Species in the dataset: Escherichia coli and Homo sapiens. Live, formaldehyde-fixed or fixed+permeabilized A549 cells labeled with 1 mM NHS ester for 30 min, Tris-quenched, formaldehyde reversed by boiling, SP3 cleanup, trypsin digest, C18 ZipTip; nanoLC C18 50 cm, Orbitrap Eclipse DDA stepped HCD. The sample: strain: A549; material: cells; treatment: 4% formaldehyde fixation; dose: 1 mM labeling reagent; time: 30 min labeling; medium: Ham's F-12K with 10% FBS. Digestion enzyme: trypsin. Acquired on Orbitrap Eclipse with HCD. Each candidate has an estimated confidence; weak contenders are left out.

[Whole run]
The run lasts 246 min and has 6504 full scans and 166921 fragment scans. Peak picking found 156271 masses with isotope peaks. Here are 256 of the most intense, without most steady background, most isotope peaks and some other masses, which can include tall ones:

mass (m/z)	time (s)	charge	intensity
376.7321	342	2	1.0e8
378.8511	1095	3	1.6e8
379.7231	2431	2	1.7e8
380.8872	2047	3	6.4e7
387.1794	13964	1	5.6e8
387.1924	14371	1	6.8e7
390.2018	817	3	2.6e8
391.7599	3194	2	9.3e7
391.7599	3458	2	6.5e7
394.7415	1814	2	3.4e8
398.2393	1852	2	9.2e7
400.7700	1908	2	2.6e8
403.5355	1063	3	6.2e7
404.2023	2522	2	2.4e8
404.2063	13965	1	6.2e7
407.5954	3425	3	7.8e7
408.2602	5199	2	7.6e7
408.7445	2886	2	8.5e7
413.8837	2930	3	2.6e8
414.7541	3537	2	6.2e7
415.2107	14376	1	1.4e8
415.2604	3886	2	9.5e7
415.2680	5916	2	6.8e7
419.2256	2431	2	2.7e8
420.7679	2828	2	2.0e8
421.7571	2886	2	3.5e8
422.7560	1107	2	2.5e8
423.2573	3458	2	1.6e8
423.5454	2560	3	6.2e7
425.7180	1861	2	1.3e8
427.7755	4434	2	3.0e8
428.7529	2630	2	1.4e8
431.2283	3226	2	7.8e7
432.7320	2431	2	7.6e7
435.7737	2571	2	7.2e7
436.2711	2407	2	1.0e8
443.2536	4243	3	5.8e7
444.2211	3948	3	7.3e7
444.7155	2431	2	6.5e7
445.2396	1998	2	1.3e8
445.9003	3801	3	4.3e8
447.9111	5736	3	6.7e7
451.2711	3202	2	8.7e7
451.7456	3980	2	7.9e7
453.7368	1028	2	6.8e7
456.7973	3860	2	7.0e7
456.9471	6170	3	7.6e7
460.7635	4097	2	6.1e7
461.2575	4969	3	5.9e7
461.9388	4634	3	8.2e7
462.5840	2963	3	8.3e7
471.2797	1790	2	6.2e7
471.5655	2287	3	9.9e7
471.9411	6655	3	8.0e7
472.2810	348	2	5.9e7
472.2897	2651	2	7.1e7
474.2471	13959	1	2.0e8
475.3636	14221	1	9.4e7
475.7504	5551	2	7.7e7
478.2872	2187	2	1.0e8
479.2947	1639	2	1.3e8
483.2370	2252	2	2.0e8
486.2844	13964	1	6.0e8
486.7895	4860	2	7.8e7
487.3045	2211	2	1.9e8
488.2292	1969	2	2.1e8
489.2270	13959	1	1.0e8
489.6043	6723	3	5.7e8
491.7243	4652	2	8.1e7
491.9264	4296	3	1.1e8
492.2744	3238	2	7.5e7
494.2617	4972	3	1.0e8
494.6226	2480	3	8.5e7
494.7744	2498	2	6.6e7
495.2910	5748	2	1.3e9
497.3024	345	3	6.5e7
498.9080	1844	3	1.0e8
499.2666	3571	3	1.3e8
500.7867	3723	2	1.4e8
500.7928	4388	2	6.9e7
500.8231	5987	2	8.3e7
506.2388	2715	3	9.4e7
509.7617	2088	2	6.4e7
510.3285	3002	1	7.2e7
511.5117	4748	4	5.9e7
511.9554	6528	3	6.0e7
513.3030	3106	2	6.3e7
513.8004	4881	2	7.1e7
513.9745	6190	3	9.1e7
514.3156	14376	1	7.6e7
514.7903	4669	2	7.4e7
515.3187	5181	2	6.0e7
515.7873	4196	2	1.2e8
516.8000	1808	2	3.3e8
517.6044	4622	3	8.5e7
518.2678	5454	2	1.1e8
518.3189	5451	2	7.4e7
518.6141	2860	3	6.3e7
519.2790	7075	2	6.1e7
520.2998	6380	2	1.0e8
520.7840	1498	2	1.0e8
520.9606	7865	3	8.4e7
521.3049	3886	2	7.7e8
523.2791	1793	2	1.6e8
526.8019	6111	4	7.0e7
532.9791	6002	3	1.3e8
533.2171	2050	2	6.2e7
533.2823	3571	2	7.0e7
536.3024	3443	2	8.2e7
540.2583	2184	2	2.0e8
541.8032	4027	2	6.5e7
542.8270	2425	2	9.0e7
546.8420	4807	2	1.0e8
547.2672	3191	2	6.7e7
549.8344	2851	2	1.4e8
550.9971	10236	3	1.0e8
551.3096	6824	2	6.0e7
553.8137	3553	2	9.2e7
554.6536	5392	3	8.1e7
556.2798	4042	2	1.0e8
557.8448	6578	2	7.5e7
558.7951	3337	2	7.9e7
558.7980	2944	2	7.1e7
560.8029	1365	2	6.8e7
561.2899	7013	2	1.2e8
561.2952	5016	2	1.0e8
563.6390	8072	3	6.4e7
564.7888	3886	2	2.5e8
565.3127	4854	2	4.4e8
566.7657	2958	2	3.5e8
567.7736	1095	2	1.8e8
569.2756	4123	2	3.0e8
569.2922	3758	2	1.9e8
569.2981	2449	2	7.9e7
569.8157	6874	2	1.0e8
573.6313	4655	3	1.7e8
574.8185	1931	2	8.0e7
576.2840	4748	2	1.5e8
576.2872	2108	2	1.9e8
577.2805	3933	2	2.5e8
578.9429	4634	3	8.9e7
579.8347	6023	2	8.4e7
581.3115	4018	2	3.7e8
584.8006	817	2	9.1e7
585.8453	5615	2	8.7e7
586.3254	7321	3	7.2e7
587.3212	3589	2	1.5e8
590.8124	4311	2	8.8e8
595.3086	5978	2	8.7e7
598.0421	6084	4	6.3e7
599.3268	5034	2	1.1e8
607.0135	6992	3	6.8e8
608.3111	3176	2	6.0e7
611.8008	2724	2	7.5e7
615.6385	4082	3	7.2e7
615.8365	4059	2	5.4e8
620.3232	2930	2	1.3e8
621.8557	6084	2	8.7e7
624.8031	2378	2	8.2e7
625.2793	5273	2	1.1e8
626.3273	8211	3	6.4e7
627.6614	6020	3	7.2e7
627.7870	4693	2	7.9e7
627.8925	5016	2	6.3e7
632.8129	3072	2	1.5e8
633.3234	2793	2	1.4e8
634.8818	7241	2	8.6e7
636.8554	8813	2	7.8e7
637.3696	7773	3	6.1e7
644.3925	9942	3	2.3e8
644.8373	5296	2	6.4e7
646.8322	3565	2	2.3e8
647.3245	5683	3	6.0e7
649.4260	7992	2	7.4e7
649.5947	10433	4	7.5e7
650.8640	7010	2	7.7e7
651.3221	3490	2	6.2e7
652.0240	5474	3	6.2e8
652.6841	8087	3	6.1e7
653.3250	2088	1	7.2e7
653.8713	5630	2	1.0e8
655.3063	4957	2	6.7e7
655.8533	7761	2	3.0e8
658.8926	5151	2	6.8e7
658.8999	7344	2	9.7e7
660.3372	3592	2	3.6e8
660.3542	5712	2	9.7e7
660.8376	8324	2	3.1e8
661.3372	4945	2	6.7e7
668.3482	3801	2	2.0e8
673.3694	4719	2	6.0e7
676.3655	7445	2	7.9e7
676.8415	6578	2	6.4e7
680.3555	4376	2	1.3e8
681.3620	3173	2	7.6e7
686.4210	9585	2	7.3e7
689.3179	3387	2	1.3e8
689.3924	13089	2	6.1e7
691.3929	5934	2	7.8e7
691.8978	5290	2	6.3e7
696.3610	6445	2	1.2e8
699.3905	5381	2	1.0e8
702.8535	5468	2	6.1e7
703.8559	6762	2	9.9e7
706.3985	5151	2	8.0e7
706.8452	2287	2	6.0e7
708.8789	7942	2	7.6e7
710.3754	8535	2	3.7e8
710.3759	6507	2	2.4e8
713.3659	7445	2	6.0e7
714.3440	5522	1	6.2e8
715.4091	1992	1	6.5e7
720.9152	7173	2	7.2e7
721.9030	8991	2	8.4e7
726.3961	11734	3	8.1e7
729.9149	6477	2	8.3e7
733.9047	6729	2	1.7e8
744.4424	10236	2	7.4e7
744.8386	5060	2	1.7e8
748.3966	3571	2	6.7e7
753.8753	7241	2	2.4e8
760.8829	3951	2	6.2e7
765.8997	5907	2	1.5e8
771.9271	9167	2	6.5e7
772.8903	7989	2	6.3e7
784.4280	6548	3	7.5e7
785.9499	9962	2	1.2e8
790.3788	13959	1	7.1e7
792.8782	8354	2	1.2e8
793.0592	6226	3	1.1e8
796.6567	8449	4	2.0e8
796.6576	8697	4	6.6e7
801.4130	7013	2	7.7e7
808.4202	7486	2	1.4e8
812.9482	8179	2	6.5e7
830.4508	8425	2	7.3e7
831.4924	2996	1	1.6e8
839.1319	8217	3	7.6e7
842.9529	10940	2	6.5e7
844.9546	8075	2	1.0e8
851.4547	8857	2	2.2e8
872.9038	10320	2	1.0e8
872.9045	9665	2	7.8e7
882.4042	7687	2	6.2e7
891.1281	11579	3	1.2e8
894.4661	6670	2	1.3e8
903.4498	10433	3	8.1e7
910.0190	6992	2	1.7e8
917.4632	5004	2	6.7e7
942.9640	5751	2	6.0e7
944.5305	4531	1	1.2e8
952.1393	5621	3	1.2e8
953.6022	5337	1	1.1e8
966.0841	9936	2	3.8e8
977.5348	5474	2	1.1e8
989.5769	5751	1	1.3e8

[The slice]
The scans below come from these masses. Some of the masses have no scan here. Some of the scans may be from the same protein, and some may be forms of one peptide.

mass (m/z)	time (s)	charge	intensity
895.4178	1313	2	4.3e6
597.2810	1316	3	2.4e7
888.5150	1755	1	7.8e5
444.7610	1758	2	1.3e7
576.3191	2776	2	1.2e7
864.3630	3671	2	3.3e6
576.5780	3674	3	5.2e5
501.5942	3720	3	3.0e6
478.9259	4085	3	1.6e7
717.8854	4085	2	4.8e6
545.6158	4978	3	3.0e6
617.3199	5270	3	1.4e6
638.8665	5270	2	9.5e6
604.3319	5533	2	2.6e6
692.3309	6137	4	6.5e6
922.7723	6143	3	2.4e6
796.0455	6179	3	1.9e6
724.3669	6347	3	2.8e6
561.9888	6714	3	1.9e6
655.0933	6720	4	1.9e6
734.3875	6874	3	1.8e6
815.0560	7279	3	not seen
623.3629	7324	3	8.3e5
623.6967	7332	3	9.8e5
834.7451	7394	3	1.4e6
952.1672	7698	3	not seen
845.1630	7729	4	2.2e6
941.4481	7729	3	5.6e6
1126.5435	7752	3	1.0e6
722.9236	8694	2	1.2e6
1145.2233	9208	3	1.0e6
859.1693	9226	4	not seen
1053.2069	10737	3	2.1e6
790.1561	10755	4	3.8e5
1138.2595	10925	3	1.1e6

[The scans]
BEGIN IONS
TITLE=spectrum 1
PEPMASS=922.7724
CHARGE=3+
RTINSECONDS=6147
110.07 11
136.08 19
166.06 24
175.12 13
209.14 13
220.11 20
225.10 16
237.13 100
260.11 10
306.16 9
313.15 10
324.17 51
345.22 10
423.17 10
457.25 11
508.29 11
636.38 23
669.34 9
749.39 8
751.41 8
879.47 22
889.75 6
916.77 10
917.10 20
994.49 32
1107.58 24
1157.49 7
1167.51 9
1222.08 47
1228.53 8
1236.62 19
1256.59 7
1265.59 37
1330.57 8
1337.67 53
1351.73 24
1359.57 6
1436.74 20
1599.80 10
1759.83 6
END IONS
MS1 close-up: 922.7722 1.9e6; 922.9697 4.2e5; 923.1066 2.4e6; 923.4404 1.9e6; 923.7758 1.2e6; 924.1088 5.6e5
Fragment ions: 237.13 = b(2), 1337.67 = y(11), 324.17 = b(3), 1222.08 = y(21)(2+), 1265.59 = y(22)(2+), 994.49 = y(8), 1107.58 = y(9), 636.38 = y(5), 879.47 = y(7), 1436.74 = y(12), 917.10 = precursor-NH3(3+), 1236.62 = y(10), 136.08 = immonium Y, 225.10 = HS internal, 209.14 = a(2), 175.12 = y(1), 508.29 = y(4), 110.07 = immonium H, 916.77 = precursor-H2O(3+), 1599.80 = y(13), 423.17 = C(cam)YV internal, 313.15 = PSGA internal, 345.22 = y(3), 1167.51 = b(11), 306.16 = b(3)-H2O, 669.34 = y(11)(2+), 749.39 = b(8), 751.41 = y(6), 1330.57 = b(12), 1256.59 = y(22)-H2O(2+), 1759.83 = y(14), 889.75 = y(23)(3+)
Interpretation: VHSPSGALEEC(cam)YVTEIDQDKYAVR (almost certain, 99%)

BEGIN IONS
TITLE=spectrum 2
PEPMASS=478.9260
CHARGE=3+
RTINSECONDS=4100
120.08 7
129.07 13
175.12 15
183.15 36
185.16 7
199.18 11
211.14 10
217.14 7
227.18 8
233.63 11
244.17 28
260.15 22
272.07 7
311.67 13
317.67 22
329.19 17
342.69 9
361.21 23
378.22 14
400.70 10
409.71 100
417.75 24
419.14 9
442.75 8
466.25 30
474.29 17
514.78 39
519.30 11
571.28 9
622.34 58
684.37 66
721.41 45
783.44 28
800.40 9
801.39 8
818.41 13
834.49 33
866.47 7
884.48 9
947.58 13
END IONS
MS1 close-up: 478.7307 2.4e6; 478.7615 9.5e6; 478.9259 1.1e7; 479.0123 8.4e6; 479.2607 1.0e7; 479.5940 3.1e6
Fragment ions: 622.34 = y(6), 721.41 = y(7), 834.49 = y(8), 466.25 = y(4), 417.75 = y(8)(2+), 361.21 = y(7)(2+), 474.29 = y(9)(2+), 329.19 = y(3), 175.12 = y(1), 311.67 = y(6)(2+), 947.58 = y(9), 129.07 = b(2), 233.63 = y(4)(2+)
Interpretation: AGNNMLLVGVHGPR (almost certain, 99%)
Likely also present: IGRIEDVTPIPSDSTRR (4+), giving 519.30 = y(4), 684.37 = b(6), 783.44 = b(7), 818.41 = y(7), 884.48 = b(8)

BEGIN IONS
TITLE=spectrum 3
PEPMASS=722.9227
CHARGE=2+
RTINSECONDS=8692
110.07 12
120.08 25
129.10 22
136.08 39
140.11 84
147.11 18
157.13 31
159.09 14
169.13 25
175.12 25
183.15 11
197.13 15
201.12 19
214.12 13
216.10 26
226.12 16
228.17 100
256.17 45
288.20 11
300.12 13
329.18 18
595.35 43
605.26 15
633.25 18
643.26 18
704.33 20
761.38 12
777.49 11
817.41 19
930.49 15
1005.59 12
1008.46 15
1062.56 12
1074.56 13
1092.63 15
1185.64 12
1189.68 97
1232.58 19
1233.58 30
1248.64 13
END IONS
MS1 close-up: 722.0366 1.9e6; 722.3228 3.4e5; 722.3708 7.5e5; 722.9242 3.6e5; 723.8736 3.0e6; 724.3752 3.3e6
Fragment ions: 228.17 = a(2), 1189.68 = y(10), 256.17 = b(2), 595.35 = y(10)(2+), 136.08 = immonium Y, 157.13 = a(1), 129.10 = y(1)-H2O, 704.33 = PSDLYQ internal, 147.11 = y(1), 1092.63 = y(9), 300.12 = PSD internal, 1005.59 = y(8), 777.49 = y(6)
Interpretation: K(prop)APSDLYQIILK (highly likely, 90%)

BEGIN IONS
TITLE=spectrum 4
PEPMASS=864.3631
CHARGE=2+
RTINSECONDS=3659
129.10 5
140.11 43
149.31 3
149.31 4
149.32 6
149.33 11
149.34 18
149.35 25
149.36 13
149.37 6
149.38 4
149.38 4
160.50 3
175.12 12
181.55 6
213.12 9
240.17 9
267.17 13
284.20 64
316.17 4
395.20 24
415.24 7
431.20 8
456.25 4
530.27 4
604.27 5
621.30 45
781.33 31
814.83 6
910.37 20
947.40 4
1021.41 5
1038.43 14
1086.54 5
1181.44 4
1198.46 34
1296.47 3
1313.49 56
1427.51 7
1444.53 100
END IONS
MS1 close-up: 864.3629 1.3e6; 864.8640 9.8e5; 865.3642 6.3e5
Fragment ions: 1444.53 = y(11), 284.20 = b(2), 1313.49 = y(10), 621.30 = y(5), 1198.46 = y(9), 781.33 = y(6), 395.20 = y(3), 910.37 = y(7), 1038.43 = y(8), 267.17 = b(2)-NH3, 175.12 = y(1), 431.20 = K(prop)MD internal, 415.24 = b(3), 1427.51 = y(11)-NH3, 814.83 = y(12)(2+), 604.27 = y(5)-NH3, 1021.41 = y(8)-NH3, 316.17 = K(prop)M internal, 530.27 = b(4), 1181.44 = y(9)-NH3, 947.40 = b(7), 1296.47 = y(10)-NH3
Interpretation: VK(prop)MDC(cam)QEC(cam)PEGYR (highly likely, 90%)

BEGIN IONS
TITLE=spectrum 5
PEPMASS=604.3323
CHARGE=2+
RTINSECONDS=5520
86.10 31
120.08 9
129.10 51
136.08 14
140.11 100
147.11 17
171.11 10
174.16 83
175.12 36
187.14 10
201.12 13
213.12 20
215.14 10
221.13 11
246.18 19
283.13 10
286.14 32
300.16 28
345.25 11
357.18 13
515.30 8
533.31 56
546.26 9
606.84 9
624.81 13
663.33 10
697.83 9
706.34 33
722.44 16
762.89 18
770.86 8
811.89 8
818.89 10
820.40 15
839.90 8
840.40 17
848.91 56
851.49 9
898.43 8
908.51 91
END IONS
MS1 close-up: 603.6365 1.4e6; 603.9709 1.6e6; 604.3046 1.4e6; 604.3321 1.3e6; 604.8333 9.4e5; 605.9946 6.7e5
Fragment ions: 908.51 = y(8), 129.10 = y(1)-H2O, 86.10 = immonium L/I, 300.16 = b(2), 246.18 = y(2), 147.11 = y(1), 722.44 = y(6), 136.08 = immonium Y, 357.18 = b(3), 345.25 = y(3), 283.13 = b(2)-NH3, 851.49 = y(7)
Interpretation: DK(prop)GEYTLVVK (highly likely, 90%)

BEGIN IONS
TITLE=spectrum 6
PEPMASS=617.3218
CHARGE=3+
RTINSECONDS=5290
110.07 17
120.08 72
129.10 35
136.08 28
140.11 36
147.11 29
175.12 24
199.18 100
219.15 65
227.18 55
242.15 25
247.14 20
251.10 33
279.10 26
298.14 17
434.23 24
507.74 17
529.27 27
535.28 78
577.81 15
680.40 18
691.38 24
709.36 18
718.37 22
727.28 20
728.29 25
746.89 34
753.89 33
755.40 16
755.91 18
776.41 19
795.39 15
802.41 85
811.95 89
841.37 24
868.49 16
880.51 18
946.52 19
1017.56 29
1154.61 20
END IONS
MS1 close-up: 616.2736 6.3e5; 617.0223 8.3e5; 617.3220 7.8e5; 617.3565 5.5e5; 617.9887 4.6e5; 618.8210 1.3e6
Fragment ions: 802.41 = y(14)(2+), 535.28 = y(14)(3+), 120.08 = immonium F, 219.15 = a(2), 129.10 = y(1)-H2O, 753.89 = y(13)(2+), 147.11 = y(1), 136.08 = immonium Y, 718.37 = y(12)(2+), 247.14 = b(2), 880.51 = y(7), 709.36 = y(12)-H2O(2+), 680.40 = y(5), 110.07 = immonium H, 298.14 = PAE internal
Interpretation: FVPAEMGTHTVSVK(prop)YK (less likely, 35%)

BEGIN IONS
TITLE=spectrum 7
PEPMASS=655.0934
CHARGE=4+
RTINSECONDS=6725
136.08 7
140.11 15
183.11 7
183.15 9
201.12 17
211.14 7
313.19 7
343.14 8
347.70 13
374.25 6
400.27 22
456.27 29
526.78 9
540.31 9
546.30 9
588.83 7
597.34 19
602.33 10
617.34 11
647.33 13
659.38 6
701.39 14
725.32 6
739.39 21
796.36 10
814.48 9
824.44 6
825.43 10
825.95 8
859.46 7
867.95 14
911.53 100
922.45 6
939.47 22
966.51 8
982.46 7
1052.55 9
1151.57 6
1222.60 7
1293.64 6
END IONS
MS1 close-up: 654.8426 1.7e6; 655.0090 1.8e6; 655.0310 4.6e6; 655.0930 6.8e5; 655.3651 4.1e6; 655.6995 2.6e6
Fragment ions: 617.34 = y(12)(2+), 825.43 = b(16)(2+), 966.51 = y(9), 588.83 = y(11)(2+)
Interpretation: GQHVPGSPFQFTVGPLGEGGAHK(prop)VR with an M+2 precursor (about even, 40%)

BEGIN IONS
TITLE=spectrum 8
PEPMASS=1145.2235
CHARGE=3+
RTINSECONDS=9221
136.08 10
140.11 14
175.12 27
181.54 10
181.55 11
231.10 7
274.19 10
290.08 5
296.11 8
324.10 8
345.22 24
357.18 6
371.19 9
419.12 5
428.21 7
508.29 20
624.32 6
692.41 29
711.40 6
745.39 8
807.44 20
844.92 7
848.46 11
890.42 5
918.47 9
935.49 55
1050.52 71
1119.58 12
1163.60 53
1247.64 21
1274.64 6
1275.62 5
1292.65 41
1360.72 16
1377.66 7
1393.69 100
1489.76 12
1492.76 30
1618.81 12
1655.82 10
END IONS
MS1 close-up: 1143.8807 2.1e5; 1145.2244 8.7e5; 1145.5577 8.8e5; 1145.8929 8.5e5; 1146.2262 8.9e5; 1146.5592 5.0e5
Against scan 1, the neutral mass is about 667.35 Da heavier. Recurring here: scan 1's y(1), y(3) and y(4).
Fragment ions: 1393.69 = y(11), 1050.52 = y(8), 935.49 = b(9), 1163.60 = y(9), 1292.65 = y(10), 1492.76 = y(12), 692.41 = y(5), 175.12 = y(1), 345.22 = y(3), 1247.64 = b(13), 508.29 = y(4), 807.44 = y(6), 1360.72 = b(14), 1119.58 = b(11), 1618.81 = b(16), 1489.76 = b(15), 848.46 = b(8), 274.19 = y(2), 1655.82 = y(13), 136.08 = immonium Y, 918.47 = b(9)-NH3, 371.19 = DAK(prop) internal, 745.39 = b(15)(2+), 324.10 = C(cam)Y internal, 296.11 = C(cam)Y-CO internal, 428.21 = b(5), 231.10 = TE internal, 711.40 = b(7), 1274.64 = y(10)-H2O, 624.32 = b(13)(2+), 357.18 = b(4), 1275.62 = y(10)-NH3, 290.08 = EC(cam) internal, 419.12 = EEC(cam) internal
Interpretation: GAIDAK(prop)VHSPSGALEEC(cam)YVTEIDQDK(prop)YAVR (highly likely, 90%)

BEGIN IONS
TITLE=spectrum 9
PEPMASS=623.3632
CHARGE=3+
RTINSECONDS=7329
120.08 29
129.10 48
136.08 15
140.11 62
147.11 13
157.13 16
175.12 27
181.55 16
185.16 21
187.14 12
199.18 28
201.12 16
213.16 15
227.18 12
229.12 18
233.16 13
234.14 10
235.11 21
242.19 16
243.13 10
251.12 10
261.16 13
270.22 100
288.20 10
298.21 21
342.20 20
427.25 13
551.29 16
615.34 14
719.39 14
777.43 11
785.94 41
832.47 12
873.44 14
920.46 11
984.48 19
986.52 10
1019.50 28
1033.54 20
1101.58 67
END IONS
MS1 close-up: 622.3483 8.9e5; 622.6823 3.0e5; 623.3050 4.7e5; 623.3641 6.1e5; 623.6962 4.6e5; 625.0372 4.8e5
Fragment ions: 270.22 = a(2), 1101.58 = y(11), 129.10 = y(1)-H2O, 785.94 = y(15)(2+), 298.21 = b(2), 185.16 = VI-CO internal, 342.20 = IEV internal, 229.12 = EV internal, 242.19 = IK internal, 551.29 = y(11)(2+), 201.12 = EV-CO internal, 157.13 = a(1), 213.16 = VI internal, 719.39 = y(7), 615.34 = y(12)(2+), 147.11 = y(1), 427.25 = b(3), 832.47 = y(8), 234.14 = y(2), 986.52 = y(10)-H2O, 243.13 = IE internal
Interpretation: K(prop)IEVIKPGDLGVDLTSK (highly likely, 90%)

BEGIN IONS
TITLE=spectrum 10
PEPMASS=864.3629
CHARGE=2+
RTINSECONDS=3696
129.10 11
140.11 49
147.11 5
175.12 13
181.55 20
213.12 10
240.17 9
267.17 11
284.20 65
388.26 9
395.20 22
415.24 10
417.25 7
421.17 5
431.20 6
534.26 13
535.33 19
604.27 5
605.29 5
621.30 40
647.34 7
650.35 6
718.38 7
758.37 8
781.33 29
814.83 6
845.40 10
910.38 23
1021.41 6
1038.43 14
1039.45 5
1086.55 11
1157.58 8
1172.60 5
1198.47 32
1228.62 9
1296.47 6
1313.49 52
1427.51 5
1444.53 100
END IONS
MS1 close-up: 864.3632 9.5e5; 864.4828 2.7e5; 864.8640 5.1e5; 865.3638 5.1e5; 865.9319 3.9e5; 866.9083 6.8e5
Same precursor as scan 4. Recurring here: that scan's y(5), y(6), y(7), y(8), y(9), y(10), y(11) and y(12)(2+).
Fragment ions: 1444.53 = y(11), 284.20 = b(2), 1313.49 = y(10), 621.30 = y(5), 1198.47 = y(9), 781.33 = y(6), 910.38 = y(7), 395.20 = y(3), 1038.43 = y(8), 175.12 = y(1), 267.17 = b(2)-NH3, 415.24 = b(3), 1021.41 = y(8)-NH3, 431.20 = K(prop)MD internal, 814.83 = y(12)(2+), 1296.47 = y(10)-NH3, 1427.51 = y(11)-NH3, 604.27 = y(5)-NH3
Interpretation: VK(prop)MDC(cam)QEC(cam)PEGYR (highly likely, 90%)

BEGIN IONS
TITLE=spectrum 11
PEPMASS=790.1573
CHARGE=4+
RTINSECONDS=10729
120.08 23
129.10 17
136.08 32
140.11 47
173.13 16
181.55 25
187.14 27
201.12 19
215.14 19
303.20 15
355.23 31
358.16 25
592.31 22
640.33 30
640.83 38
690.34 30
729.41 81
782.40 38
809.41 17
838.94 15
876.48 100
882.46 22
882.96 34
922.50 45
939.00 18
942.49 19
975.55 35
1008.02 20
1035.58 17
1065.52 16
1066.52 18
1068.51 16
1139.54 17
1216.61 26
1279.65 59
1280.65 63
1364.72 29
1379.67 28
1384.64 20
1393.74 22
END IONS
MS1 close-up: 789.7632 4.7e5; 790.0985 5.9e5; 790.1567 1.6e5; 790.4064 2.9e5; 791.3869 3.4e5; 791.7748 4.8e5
Fragment ions: 782.40 = y(14)(2+), 882.96 = y(16)(2+) M+1, 136.08 = immonium Y, 690.34 = y(13)(2+), 1379.67 = y(13), 1216.61 = y(12), 120.08 = immonium F, 592.31 = y(6), 882.46 = y(16)(2+), 201.12 = b(2), 939.00 = y(17)(2+), 129.10 = y(1)-H2O, 173.13 = a(2), 838.94 = y(15)(2+)
Interpretation: VTYTPMAPGSYLISIK(prop)YGGPYHIGGSPFK (about even, 40%)

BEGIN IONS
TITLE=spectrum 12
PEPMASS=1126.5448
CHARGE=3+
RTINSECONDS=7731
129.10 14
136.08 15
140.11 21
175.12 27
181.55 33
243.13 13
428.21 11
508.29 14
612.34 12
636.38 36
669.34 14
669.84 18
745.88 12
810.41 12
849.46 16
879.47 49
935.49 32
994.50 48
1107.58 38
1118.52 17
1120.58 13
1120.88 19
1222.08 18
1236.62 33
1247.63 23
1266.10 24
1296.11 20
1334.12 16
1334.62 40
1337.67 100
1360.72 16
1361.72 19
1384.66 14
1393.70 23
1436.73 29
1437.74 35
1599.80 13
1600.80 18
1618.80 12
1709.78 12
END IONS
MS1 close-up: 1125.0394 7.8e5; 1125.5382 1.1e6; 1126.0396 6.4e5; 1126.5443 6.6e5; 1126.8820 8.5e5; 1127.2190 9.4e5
Against scan 8, this peptide measures about 56.04 Da lighter. Shared peaks include that scan's b(5), b(9), b(13), b(14), b(16), y(1) and y(4). Moved by the same mass: scan 8's y(5) to 636.38, y(8) to 994.50, y(9) to 1107.58, y(10) to 1236.62, y(11) to 1337.67.
Fragment ions: 1337.67 = y(11), 879.47 = y(7), 994.50 = y(8), 1334.62 = y(23)(2+) M+1, 1107.58 = y(9), 636.38 = y(5), 1437.74 = y(12) M+1, 1236.62 = y(10), 935.49 = b(9), 1436.73 = y(12), 175.12 = y(1), 1247.63 = b(13), 1361.72 = b(14) M+1, 1120.88 = precursor-NH3(3+), 1222.08 = y(21)(2+), 1600.80 = b(16)-H2O, 669.84 = y(11)(2+) M+1, 1360.72 = b(14), 1334.12 = y(23)(2+), 136.08 = immonium Y, 508.29 = y(4), 669.34 = y(11)(2+), 243.13 = LE internal, 1599.80 = y(13), 1618.80 = b(16), 612.34 = b(6), 428.21 = b(5)
Interpretation: GAIDAK(prop)VHSPSGALEEC(cam)YVTEIDQDKYAVR (highly likely, 90%)

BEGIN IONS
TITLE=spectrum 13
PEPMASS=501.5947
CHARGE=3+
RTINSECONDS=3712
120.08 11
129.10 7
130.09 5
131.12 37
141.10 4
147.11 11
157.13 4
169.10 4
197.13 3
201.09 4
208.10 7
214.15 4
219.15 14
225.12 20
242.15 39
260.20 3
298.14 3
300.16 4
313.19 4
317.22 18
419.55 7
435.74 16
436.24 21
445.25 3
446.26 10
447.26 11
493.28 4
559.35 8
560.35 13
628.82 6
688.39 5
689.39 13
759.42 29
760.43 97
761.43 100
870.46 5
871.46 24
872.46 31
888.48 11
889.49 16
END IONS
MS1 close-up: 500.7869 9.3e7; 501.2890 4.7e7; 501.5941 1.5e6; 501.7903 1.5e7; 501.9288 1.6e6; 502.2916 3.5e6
Fragment ions: 219.15 = a(2), 120.08 = immonium F, 147.11 = y(1), 129.10 = y(1)-H2O, 419.55 = y(12)(3+), 628.82 = y(12)(2+), 130.09 = y(1)-NH3
Interpretation: FVPAEMGTHTVSVK (about even, 60%)
Likely also present: LQAEIEGLK (2+), giving 242.15 = b(2), 260.20 = y(2), 313.19 = b(3), 317.22 = y(3), 446.26 = y(4), 559.35 = y(5), 688.39 = y(6), 759.42 = y(7)

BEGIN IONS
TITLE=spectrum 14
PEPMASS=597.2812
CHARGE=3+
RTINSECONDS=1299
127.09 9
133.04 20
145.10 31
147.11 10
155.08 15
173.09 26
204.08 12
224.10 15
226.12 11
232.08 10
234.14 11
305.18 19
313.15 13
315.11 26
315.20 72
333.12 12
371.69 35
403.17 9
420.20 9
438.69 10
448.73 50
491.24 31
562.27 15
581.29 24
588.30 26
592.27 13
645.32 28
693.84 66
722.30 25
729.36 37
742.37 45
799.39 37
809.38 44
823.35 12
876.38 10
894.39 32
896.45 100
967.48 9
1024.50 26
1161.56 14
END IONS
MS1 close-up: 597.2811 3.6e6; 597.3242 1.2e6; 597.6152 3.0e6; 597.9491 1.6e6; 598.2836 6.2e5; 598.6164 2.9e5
Fragment ions: 896.45 = y(10), 693.84 = y(15)(2+), 448.73 = y(10)(2+), 742.37 = y(8), 809.38 = y(17)(2+), 729.36 = y(16)(2+), 799.39 = y(9), 371.69 = y(8)(2+), 894.39 = b(9), 145.10 = a(2), 491.24 = PQHGA internal, 645.32 = y(7), 1024.50 = y(12), 588.30 = y(6), 315.11 = b(3)-H2O, 173.09 = b(2), 581.29 = y(13)(2+), 133.04 = immonium C(cam), 305.18 = y(3), 155.08 = b(2)-H2O, 1161.56 = y(13), 204.08 = C(cam)A-CO internal, 823.35 = b(8), 333.12 = b(3), 226.12 = PQ internal, 234.14 = y(2), 876.38 = b(9)-H2O, 147.11 = y(1), 438.69 = b(9)-H2O(2+), 232.08 = C(cam)A internal, 420.20 = y(4), 967.48 = y(11)
Interpretation: ATC(cam)APQHGAPGPGPADASK (almost certain, 99%)

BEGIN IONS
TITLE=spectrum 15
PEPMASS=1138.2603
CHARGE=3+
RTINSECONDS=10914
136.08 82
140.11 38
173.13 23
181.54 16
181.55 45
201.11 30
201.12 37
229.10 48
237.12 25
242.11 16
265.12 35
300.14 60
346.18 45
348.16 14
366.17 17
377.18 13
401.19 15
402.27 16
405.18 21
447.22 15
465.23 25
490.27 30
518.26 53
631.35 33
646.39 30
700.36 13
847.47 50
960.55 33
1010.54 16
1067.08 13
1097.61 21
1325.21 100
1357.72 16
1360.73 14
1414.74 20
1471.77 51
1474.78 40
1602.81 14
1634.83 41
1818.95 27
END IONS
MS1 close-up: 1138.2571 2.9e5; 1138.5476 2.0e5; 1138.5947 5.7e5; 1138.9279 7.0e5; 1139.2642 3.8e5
Fragment ions: 1325.21 = y(24)(2+), 136.08 = immonium Y, 300.14 = PMA internal, 518.26 = PGSYL internal, 1471.77 = y(14), 847.47 = y(8), 229.10 = PM internal, 346.18 = b(3)-H2O, 1634.83 = y(15), 1474.78 = y(27)(2+), 201.12 = b(2), 265.12 = TY internal, 631.35 = PGSYLI internal, 960.55 = y(9), 201.11 = PM-CO internal, 646.39 = y(5), 1818.95 = y(16), 465.23 = b(4), 237.12 = TY-CO internal, 173.13 = a(2), 405.18 = PGSY internal, 1097.61 = y(10), 1414.74 = y(13), 366.17 = TYT internal, 1357.72 = y(12), 402.27 = y(3), 242.11 = PGS internal, 447.22 = b(4)-H2O, 401.19 = TPMA internal, 1360.73 = y(25)(2+), 348.16 = TYT-H2O internal
Interpretation: VTYTPMAPGSYLISIK(prop)YGGPYHIGGSPFK(prop)AK (about even, 40%)

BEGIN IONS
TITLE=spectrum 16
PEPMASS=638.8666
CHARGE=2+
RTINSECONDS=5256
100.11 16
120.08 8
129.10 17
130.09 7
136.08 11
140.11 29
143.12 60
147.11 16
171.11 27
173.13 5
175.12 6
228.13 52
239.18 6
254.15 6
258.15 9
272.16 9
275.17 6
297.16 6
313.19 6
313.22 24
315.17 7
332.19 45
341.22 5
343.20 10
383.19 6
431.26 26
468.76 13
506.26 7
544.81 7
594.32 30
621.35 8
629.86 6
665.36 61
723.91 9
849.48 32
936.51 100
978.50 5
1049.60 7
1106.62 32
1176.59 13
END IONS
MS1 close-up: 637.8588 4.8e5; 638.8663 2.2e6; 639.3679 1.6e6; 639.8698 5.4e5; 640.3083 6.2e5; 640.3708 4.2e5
Fragment ions: 936.51 = y(8), 665.36 = y(6), 143.12 = a(2), 228.13 = b(3), 332.19 = y(3), 1106.62 = y(10), 849.48 = y(7), 594.32 = y(5), 171.11 = b(2), 431.26 = y(4), 313.22 = a(4), 129.10 = y(1)-H2O, 147.11 = y(1), 468.76 = y(8)(2+), 136.08 = immonium Y, 343.20 = SK(prop)A internal, 258.15 = y(2)-NH3, 272.16 = SK(prop) internal, 1049.60 = y(9), 544.81 = y(10)-H2O(2+), 315.17 = y(3)-NH3, 130.09 = y(1)-NH3, 506.26 = SK(prop)AY internal, 629.86 = precursor-H2O(2+), 275.17 = y(2), 254.15 = SK(prop)-H2O internal, 341.22 = b(4)
Interpretation: GLGLSK(prop)AYVGQK (highly likely, 90%)

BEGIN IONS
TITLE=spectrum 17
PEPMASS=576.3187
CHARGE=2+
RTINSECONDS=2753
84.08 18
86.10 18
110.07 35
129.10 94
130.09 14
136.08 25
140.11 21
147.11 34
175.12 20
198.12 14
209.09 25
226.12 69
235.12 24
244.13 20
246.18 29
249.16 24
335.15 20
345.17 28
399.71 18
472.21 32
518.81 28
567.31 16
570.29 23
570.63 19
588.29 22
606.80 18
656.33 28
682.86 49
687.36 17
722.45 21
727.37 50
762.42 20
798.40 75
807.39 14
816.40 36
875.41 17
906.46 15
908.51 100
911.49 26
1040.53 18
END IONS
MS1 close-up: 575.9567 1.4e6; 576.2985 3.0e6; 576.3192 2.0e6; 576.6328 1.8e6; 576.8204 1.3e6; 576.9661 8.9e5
Against scan 5, the neutral mass is about 56.03 Da lighter. The peaks in common include that scan's y(1), y(2), y(6) and y(8). Shifted by that mass: that scan's b(2) to 244.13.
Fragment ions: 908.51 = y(8), 129.10 = y(1)-H2O, 226.12 = b(2)-H2O, 147.11 = y(1), 246.18 = y(2), 518.81 = y(9)(2+), 136.08 = immonium Y, 722.45 = y(6), 244.13 = b(2), 86.10 = immonium L/I, 84.08 = immonium K-NH3, 567.31 = precursor-H2O(2+), 906.46 = b(8), 807.39 = b(7), 130.09 = y(1)-NH3
Interpretation: DKGEYTLVVK (almost certain, 99%)

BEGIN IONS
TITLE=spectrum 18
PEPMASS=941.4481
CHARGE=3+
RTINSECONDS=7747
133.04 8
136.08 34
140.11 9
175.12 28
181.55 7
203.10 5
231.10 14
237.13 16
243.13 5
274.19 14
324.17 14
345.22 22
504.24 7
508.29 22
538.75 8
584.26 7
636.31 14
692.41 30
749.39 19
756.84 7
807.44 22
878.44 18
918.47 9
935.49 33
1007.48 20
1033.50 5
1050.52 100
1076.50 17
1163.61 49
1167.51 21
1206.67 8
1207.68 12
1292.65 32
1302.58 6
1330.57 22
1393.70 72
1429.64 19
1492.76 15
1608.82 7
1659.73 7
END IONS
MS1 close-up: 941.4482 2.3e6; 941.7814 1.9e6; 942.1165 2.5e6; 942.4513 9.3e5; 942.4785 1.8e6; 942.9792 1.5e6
Relative to scan 1, this peptide measures about 56.03 Da heavier. Recurring here: scan 1's b(2), b(3), b(8), b(11), b(12), y(1), y(3) and y(4). Moved by the same mass: that scan's y(5) to 692.41, y(6) to 807.44, y(7) to 935.49, y(8) to 1050.52, y(9) to 1163.61.
Fragment ions: 1050.52 = y(8), 1393.70 = y(11), 1163.61 = y(9), 136.08 = immonium Y, 935.49 = y(7), 1292.65 = y(10), 692.41 = y(5), 175.12 = y(1), 345.22 = y(3), 807.44 = y(6), 508.29 = y(4), 1330.57 = b(12), 1167.51 = b(11), 1007.48 = b(10), 1429.64 = b(13), 749.39 = b(8), 878.44 = b(9), 237.13 = b(2), 1492.76 = y(12), 324.17 = b(3), 636.31 = b(7), 274.19 = y(2), 231.10 = TE internal, 918.47 = y(7)-NH3, 133.04 = immonium C(cam), 504.24 = b(10)(2+), 756.84 = b(14)-H2O(2+), 1659.73 = b(15), 584.26 = b(11)(2+), 1302.58 = a(12), 1033.50 = y(8)-NH3, 203.10 = TE-CO internal, 243.13 = LE internal
Interpretation: VHSPSGALEEC(cam)YVTEIDQDK(prop)YAVR (highly likely, 90%)

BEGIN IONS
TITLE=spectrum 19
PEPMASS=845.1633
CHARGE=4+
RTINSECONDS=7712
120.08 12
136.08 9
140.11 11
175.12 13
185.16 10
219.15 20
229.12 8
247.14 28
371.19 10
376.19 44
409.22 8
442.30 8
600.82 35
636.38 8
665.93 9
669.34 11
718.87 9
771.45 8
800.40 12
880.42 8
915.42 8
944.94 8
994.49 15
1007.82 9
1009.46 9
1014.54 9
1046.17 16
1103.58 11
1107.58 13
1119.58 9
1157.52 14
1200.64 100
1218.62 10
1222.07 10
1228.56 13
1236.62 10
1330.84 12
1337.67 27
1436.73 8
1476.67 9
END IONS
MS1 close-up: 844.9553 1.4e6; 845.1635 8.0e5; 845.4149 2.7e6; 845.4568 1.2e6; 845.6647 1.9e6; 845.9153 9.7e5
Same neutral mass as scan 12, at another charge and at about the same time. The peaks in common include scan 12's y(5), y(8), y(9), y(10), y(11), y(11)(2+), y(12) and y(21)(2+).
Fragment ions: 1337.67 = y(11), 1046.17 = y(27)(3+), 994.49 = y(8), 175.12 = y(1), 1107.58 = y(9), 800.40 = y(13)(2+), 669.34 = y(11)(2+), 1236.62 = y(10), 1218.62 = y(10)-H2O, 1222.07 = y(21)(2+), 371.19 = DAK(prop) internal, 1014.54 = b(10)-H2O, 1007.82 = y(26)(3+), 718.87 = y(12)(2+), 1009.46 = y(16)(2+), 1119.58 = b(11), 136.08 = immonium Y, 1436.73 = y(12), 880.42 = y(14)(2+), 636.38 = y(5), 944.94 = y(15)(2+)
Interpretation: GAIDAK(prop)VHSPSGALEEC(cam)YVTEIDQDKYAVR (highly likely, 90%)

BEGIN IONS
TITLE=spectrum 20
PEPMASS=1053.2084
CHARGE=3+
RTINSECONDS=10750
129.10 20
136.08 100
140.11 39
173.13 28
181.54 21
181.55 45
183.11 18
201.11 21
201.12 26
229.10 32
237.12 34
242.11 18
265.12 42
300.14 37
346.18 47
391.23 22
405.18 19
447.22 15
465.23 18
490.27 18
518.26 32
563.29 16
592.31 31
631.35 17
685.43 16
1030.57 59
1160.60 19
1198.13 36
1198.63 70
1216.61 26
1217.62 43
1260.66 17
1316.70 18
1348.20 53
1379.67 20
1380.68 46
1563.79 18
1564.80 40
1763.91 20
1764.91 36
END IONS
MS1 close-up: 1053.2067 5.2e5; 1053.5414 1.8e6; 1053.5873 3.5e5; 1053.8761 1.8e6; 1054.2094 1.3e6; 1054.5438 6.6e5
Fragment ions: 136.08 = immonium Y, 346.18 = b(3)-H2O, 300.14 = PMA internal, 1764.91 = y(16) M+1, 518.26 = y(5)-NH3, 592.31 = y(6), 173.13 = a(2), 201.12 = b(2), 1216.61 = y(12), 391.23 = y(3), 129.10 = y(1)-H2O, 1763.91 = y(16), 1379.67 = y(13), 405.18 = PGSY internal, 183.11 = b(2)-H2O, 242.11 = PGS internal, 465.23 = b(4), 1563.79 = y(14), 631.35 = PGSYLI internal, 447.22 = b(4)-H2O
Interpretation: VTYTPMAPGSYLISIK(prop)YGGPYHIGGSPFK (about even, 40%)

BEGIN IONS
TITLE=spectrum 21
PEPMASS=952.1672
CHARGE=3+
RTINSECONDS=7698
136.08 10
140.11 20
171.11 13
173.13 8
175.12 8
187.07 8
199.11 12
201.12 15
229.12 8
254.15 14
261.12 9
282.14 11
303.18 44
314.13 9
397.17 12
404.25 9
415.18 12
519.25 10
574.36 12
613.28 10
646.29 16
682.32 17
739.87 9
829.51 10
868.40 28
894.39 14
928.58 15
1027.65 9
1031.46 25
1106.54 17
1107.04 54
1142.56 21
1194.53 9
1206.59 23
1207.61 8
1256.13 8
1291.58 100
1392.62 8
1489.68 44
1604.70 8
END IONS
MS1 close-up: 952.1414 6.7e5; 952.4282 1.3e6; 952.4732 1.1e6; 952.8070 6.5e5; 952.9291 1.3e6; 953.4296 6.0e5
Fragment ions: 928.58 = y(9), 894.39 = b(9), 574.36 = y(6), 829.51 = y(8), 404.25 = y(4), 1027.65 = y(10)
Interpretation: ATC(cam)APQHGAPGPGPADASK(prop)VVAK(prop)GLGLSK (less likely, 30%)

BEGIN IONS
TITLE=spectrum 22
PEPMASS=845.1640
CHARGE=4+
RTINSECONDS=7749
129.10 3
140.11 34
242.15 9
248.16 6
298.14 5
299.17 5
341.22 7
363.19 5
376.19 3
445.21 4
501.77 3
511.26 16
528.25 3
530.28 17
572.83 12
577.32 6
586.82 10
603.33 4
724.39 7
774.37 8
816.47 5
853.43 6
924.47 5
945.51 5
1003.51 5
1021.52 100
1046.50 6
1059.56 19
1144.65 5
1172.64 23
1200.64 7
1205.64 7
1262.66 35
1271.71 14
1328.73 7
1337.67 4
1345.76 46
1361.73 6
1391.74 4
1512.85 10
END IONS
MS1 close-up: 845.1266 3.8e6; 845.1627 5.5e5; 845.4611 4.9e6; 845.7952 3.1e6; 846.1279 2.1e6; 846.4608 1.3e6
Fragment ions: nothing assigned
Interpretation: unassigned

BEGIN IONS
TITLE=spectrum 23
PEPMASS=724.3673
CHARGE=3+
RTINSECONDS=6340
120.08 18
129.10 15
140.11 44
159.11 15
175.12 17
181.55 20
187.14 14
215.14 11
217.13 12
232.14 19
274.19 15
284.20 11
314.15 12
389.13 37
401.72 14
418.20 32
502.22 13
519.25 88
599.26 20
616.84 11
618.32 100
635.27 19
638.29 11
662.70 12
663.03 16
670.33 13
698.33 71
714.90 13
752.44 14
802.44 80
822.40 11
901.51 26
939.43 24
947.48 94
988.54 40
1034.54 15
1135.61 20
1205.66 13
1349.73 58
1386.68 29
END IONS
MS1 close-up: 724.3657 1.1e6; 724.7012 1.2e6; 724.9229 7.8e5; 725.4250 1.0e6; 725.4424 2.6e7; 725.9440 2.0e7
Fragment ions: 618.32 = y(6), 519.25 = y(5), 802.44 = y(7), 698.33 = b(6), 988.54 = y(9), 418.20 = y(4), 901.51 = y(8), 939.43 = b(9), 599.26 = b(5), 1135.61 = y(10), 232.14 = y(2), 120.08 = immonium F, 175.12 = y(1), 401.72 = y(7)(2+), 670.33 = a(6), 616.84 = y(11)(2+), 284.20 = VK(prop) internal
Interpretation: FADQHVPGSPFSVK(prop)VTGEGR (highly likely, 90%)

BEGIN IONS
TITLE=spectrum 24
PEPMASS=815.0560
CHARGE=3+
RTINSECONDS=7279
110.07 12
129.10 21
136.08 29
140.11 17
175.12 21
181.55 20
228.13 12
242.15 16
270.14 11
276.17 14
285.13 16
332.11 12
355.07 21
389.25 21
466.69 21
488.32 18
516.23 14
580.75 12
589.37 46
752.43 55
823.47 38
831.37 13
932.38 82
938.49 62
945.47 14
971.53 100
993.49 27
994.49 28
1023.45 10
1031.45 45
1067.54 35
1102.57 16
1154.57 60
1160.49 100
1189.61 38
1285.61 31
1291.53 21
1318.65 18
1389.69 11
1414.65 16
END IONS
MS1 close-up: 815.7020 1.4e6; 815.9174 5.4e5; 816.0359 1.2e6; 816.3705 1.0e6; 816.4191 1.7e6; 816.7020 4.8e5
Fragment ions: 136.08 = immonium Y, 994.49 = y(9) M+1, 993.49 = y(9), 129.10 = y(1)-H2O, 831.37 = b(8)
Interpretation: K(prop)DGSC(cam)GVAYVVQEPGDYEVSVK with an M+1 precursor (about even, 40%)

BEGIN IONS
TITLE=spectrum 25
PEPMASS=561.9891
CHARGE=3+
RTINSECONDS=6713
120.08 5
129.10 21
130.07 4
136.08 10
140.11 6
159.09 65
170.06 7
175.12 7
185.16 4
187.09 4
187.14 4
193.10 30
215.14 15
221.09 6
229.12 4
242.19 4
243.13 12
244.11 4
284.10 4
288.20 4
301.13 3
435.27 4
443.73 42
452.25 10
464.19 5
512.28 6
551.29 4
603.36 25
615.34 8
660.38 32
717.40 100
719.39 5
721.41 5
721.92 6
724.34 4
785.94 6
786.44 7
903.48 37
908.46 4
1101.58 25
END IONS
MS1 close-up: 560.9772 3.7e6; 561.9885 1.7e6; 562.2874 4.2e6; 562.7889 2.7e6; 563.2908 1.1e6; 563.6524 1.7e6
Against scan 9, this peptide measures about 184.12 Da lighter. Recurring here: scan 9's y(7), y(11), y(11)(2+), y(12)(2+) and y(15)(2+). Moved by the same mass: that scan's b(3) to 243.13 (b(2) here).
Fragment ions: 717.40 = b(14)-NH3(2+), 1101.58 = y(11), 129.10 = y(1)-H2O, 215.14 = a(2), 243.13 = b(2), 615.34 = y(12)(2+), 786.44 = y(15)(2+) M+1, 721.92 = y(14)(2+) M+1, 785.94 = y(15)(2+), 721.41 = y(14)(2+), 719.39 = y(7), 242.19 = IK internal, 551.29 = y(11)(2+), 229.12 = EV internal
Interpretation: IEVIKPGDLGVDLTSK (highly likely, 90%)
Likely also present: GYWGGPAFLR (2+), giving 175.12 = y(1), 221.09 = b(2), 288.20 = y(2), 435.27 = y(3), 464.19 = b(4), 603.36 = y(5), 660.38 = y(6), 903.48 = y(8)

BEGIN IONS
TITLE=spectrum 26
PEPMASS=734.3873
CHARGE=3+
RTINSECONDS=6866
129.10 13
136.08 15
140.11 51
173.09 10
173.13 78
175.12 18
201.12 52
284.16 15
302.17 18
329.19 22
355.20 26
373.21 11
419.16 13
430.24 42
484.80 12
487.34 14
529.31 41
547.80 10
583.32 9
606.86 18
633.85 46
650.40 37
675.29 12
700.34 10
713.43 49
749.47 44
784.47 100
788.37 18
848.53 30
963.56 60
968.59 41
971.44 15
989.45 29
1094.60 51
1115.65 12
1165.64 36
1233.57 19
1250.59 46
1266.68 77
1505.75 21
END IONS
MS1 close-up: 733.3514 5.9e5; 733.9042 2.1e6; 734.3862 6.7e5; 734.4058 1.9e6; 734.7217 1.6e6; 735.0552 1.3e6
Fragment ions: 784.47 = y(7), 713.43 = y(6), 430.24 = y(4), 968.59 = y(8), 529.31 = y(5), 989.45 = b(10), 355.20 = VTGP internal, 329.19 = y(3), 1233.57 = b(12), 606.86 = y(10)(2+), 788.37 = b(7), 175.12 = y(1), 971.44 = b(10)-H2O, 136.08 = immonium Y, 1115.65 = y(9), 675.29 = b(6), 484.80 = y(8)(2+), 700.34 = b(13)-H2O(2+)
Interpretation: YGGPYHIGGSPFK(prop)AK(prop)VTGPR (highly likely, 90%)

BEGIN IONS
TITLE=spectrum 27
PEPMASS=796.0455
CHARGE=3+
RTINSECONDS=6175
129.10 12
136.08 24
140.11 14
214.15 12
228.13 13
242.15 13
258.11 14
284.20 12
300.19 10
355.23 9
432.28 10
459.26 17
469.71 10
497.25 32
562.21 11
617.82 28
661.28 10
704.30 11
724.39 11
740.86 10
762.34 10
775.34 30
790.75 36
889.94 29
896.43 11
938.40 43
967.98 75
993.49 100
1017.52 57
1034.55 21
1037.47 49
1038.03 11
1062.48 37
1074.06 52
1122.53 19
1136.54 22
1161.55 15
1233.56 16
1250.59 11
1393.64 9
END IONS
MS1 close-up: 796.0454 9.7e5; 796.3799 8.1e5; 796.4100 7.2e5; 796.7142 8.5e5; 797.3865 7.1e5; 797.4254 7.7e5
Fragment ions: 993.49 = y(9), 1037.47 = b(10), 938.40 = b(9), 497.25 = y(9)(2+), 775.34 = b(8), 136.08 = immonium Y, 1136.54 = b(11), 1122.53 = y(10), 1233.56 = y(11)-NH3, 258.11 = QE internal, 228.13 = VQ internal, 129.10 = y(1)-H2O, 724.39 = y(6), 1250.59 = y(11), 704.30 = b(7), 562.21 = PGDYE internal, 896.43 = y(8), 432.28 = y(4), 469.71 = b(9)(2+), 661.28 = PGDYEV internal, 1393.64 = b(13)
Interpretation: KDGSC(cam)GVAYVVQEPGDYEVSVK (highly likely, 90%)

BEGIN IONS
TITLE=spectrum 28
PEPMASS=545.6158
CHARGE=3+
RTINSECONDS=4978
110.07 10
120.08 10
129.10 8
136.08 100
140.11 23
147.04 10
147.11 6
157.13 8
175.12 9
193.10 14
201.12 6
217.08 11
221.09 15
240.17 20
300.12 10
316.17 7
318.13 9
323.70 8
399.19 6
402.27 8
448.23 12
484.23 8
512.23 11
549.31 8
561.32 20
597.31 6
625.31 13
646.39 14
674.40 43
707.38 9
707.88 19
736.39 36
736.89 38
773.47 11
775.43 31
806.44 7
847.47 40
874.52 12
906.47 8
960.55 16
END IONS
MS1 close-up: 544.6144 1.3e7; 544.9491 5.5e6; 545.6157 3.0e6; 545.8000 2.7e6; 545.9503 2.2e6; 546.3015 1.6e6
Against scan 26, the neutral mass is about 566.31 Da lighter. Shifted by that mass, divided by the ion's charge: that scan's y(6) to 147.11 (y(1) here), y(8) to 402.27 (y(3) here), y(10)(2+) to 323.70 (y(5)(2+) here).
Fragment ions: 136.08 = immonium Y, 847.47 = y(8), 736.89 = y(14)(2+) M+1, 736.39 = y(14)(2+), 707.88 = y(13)(2+), 960.55 = y(9), 221.09 = b(2), 646.39 = y(5), 193.10 = a(2), 625.31 = PYHIGG internal, 110.07 = immonium H, 120.08 = immonium F, 549.31 = y(10)(2+), 129.10 = y(1)-H2O, 402.27 = y(3), 323.70 = y(5)(2+), 147.11 = y(1), 201.12 = y(2)-NH3
Interpretation: YGGPYHIGGSPFK(prop)AK (highly likely, 90%)

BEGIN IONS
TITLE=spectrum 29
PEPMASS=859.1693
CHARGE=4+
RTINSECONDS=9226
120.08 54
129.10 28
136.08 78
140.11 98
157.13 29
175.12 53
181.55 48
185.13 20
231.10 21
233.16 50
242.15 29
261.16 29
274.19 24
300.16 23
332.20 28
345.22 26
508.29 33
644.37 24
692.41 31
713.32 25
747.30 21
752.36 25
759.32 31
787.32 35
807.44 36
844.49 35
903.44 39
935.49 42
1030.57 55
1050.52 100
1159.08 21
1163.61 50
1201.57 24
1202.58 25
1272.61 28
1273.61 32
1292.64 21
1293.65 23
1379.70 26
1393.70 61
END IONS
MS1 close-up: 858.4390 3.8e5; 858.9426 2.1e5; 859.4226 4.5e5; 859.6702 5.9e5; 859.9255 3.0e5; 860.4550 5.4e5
Fragment ions: 1050.52 = y(8), 136.08 = immonium Y, 1393.70 = y(11), 175.12 = y(1), 1163.61 = y(9), 935.49 = b(9), 807.44 = y(6), 508.29 = y(4), 692.41 = y(5), 157.13 = AI-CO internal, 242.15 = b(3), 345.22 = y(3), 274.19 = y(2), 1201.57 = y(20)(2+), 300.16 = DK(prop) internal, 1293.65 = y(10) M+1, 1292.64 = y(10), 231.10 = TE internal, 185.13 = AI internal
Interpretation: GAIDAK(prop)VHSPSGALEEC(cam)YVTEIDQDK(prop)YAVR (about even, 40%)

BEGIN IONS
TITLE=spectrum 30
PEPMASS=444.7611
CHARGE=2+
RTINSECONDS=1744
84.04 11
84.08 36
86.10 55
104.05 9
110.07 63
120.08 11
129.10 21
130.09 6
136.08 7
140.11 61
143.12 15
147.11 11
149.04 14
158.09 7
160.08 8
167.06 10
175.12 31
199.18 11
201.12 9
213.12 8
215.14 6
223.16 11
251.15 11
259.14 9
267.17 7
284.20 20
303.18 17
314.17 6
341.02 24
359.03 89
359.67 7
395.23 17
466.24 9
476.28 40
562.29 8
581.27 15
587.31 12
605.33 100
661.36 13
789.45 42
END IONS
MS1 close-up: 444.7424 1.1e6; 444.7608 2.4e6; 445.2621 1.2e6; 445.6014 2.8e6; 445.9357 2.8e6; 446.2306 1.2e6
Fragment ions: 605.33 = y(5), 86.10 = immonium L/I, 789.45 = y(6), 476.28 = y(4), 175.12 = y(1), 284.20 = b(2), 395.23 = y(6)(2+), 587.31 = y(5)-H2O, 84.04 = immonium E-H2O, 259.14 = y(2)-NH3, 267.17 = b(2)-NH3, 158.09 = y(1)-NH3
Interpretation: VK(prop)ESITR (highly likely, 90%)

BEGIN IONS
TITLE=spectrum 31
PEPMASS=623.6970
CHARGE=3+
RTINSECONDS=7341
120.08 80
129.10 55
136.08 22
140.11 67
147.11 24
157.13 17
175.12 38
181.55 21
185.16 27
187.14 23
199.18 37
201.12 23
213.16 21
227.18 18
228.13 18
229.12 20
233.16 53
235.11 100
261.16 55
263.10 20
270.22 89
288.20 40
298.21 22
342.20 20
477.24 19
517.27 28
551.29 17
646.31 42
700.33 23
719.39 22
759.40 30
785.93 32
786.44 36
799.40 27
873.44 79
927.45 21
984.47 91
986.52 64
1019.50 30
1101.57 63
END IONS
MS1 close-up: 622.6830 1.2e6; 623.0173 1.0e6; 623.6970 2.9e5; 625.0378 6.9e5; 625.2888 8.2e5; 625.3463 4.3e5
Fragment ions: 270.22 = a(2), 986.52 = y(10)-H2O, 1101.57 = y(11), 129.10 = y(1)-H2O, 786.44 = y(15)(2+) M+1, 785.93 = y(15)(2+), 147.11 = y(1), 719.39 = y(7), 298.21 = b(2), 342.20 = IEV internal, 157.13 = a(1), 551.29 = y(11)(2+)
Interpretation: K(prop)IEVIKPGDLGVDLTSK with an M+1 precursor (about even, 40%)

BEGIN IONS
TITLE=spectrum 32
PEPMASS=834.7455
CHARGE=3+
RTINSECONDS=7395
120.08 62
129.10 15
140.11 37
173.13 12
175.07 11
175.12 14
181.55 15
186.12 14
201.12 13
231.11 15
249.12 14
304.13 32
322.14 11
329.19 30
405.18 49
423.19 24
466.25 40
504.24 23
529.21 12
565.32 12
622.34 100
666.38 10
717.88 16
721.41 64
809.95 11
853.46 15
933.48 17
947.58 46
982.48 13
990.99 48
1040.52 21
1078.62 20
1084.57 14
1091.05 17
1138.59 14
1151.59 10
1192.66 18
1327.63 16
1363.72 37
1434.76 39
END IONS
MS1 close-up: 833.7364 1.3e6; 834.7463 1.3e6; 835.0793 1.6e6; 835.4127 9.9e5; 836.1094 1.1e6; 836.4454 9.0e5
Compared with scan 2, the neutral mass is about 1067.46 Da heavier. Shared peaks include that scan's y(1), y(3), y(4), y(6), y(7) and y(9).
Fragment ions: 622.34 = y(6), 721.41 = y(7), 120.08 = immonium F, 405.18 = b(4)-H2O, 990.99 = y(18)(2+), 947.58 = y(9), 466.25 = y(4), 1434.76 = y(14), 1363.72 = y(13), 304.13 = b(3)-H2O, 329.19 = y(3), 423.19 = b(4), 504.24 = b(5)-H2O, 1040.52 = y(19)(2+), 1078.62 = y(10), 1192.66 = y(11), 933.48 = y(17)(2+), 1091.05 = y(20)(2+), 717.88 = y(14)(2+), 231.11 = FT-H2O internal, 853.46 = y(16)(2+), 249.12 = FT internal, 175.12 = y(1), 201.12 = TV internal, 982.48 = y(18)-NH3(2+), 173.13 = TV-CO internal, 565.32 = y(5), 175.07 = b(2), 809.95 = y(15)(2+), 322.14 = b(3)
Interpretation: SSFTVDC(cam)SK(prop)AGNNMLLVGVHGPR (highly likely, 90%)

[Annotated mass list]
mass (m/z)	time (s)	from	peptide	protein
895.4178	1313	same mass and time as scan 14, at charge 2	ATC(cam)APQHGAPGPGPADASK	FLNA
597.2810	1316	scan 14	ATC(cam)APQHGAPGPGPADASK	FLNA
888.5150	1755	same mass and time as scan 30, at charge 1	VK(prop)ESITR	FLNA (or a close relative)
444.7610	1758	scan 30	VK(prop)ESITR	FLNA (or a close relative)
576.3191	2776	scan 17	DKGEYTLVVK	FLNA
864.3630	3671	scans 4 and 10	VK(prop)MDC(cam)QEC(cam)PEGYR	FLNA
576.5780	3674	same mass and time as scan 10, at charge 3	VK(prop)MDC(cam)QEC(cam)PEGYR	FLNA
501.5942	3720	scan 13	FVPAEMGTHTVSVK (uncertain)	FLNA, if the peptide is right
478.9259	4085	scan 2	AGNNMLLVGVHGPR	FLNA
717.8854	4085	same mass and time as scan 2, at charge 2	AGNNMLLVGVHGPR	FLNA
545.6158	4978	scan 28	YGGPYHIGGSPFK(prop)AK	FLNA
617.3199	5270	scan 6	FVPAEMGTHTVSVK(prop)YK (only a guess)	FLNA, if the peptide is right
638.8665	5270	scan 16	GLGLSK(prop)AYVGQK	FLNA
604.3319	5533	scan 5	DK(prop)GEYTLVVK	FLNA
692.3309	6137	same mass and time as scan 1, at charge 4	VHSPSGALEEC(cam)YVTEIDQDKYAVR	FLNA
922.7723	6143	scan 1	VHSPSGALEEC(cam)YVTEIDQDKYAVR	FLNA
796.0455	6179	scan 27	KDGSC(cam)GVAYVVQEPGDYEVSVK	FLNA
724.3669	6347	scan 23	FADQHVPGSPFSVK(prop)VTGEGR	FLNA
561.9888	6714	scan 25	IEVIKPGDLGVDLTSK	ETFB
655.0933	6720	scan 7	GQHVPGSPFQFTVGPLGEGGAHK(prop)VR with an M+2 precursor (only a guess)	FLNA (or a close relative), if the peptide is right
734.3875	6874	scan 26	YGGPYHIGGSPFK(prop)AK(prop)VTGPR	FLNA
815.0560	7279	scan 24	K(prop)DGSC(cam)GVAYVVQEPGDYEVSVK with an M+1 precursor (only a guess)	FLNA, if the peptide is right
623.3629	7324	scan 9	K(prop)IEVIKPGDLGVDLTSK	ETFB
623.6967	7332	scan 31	K(prop)IEVIKPGDLGVDLTSK with an M+1 precursor (only a guess)	ETFB, if the peptide is right
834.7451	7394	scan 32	SSFTVDC(cam)SK(prop)AGNNMLLVGVHGPR	FLNA
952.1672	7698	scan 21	ATC(cam)APQHGAPGPGPADASK(prop)VVAK(prop)GLGLSK (only a guess)	FLNA, if the peptide is right
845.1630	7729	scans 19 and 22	GAIDAK(prop)VHSPSGALEEC(cam)YVTEIDQDKYAVR	FLNA
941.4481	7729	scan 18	VHSPSGALEEC(cam)YVTEIDQDK(prop)YAVR	FLNA
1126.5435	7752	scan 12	GAIDAK(prop)VHSPSGALEEC(cam)YVTEIDQDKYAVR	FLNA
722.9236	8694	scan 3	K(prop)APSDLYQIILK	CAPN1
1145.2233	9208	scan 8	GAIDAK(prop)VHSPSGALEEC(cam)YVTEIDQDK(prop)YAVR	FLNA
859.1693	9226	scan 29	GAIDAK(prop)VHSPSGALEEC(cam)YVTEIDQDK(prop)YAVR (only a guess)	FLNA, if the peptide is right
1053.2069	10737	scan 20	VTYTPMAPGSYLISIK(prop)YGGPYHIGGSPFK (only a guess)	FLNA, if the peptide is right
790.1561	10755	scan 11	VTYTPMAPGSYLISIK(prop)YGGPYHIGGSPFK (only a guess)	FLNA, if the peptide is right
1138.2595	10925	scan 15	VTYTPMAPGSYLISIK(prop)YGGPYHIGGSPFK(prop)AK (only a guess)	FLNA, if the peptide is right

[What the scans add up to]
- Scans 1, 2, 4, 5, 8, 10, 12, 14, 16, 17, 18, 19, 23, 26, 27, 28, 30 and 32: 13 peptides of Filamin-A (FLNA, P21333). These scans cover residues 2120-2146, 2289-2310, 2362-2391, 2472-2484, 2501-2520, 2541-2559, 2564-2598 and 2622-2631 of its 2647 residues. 1 of the peptides could also come from a close relative. Scans 6, 7, 11, 13, 15, 20, 21, 24 and 29 may belong here too.
- Scans 9 and 25: 2 peptides of Electron transfer flavoprotein subunit beta (ETFB, P38117). These scans cover residues 205-221 of its 255 residues. Scan 31 may belong here too.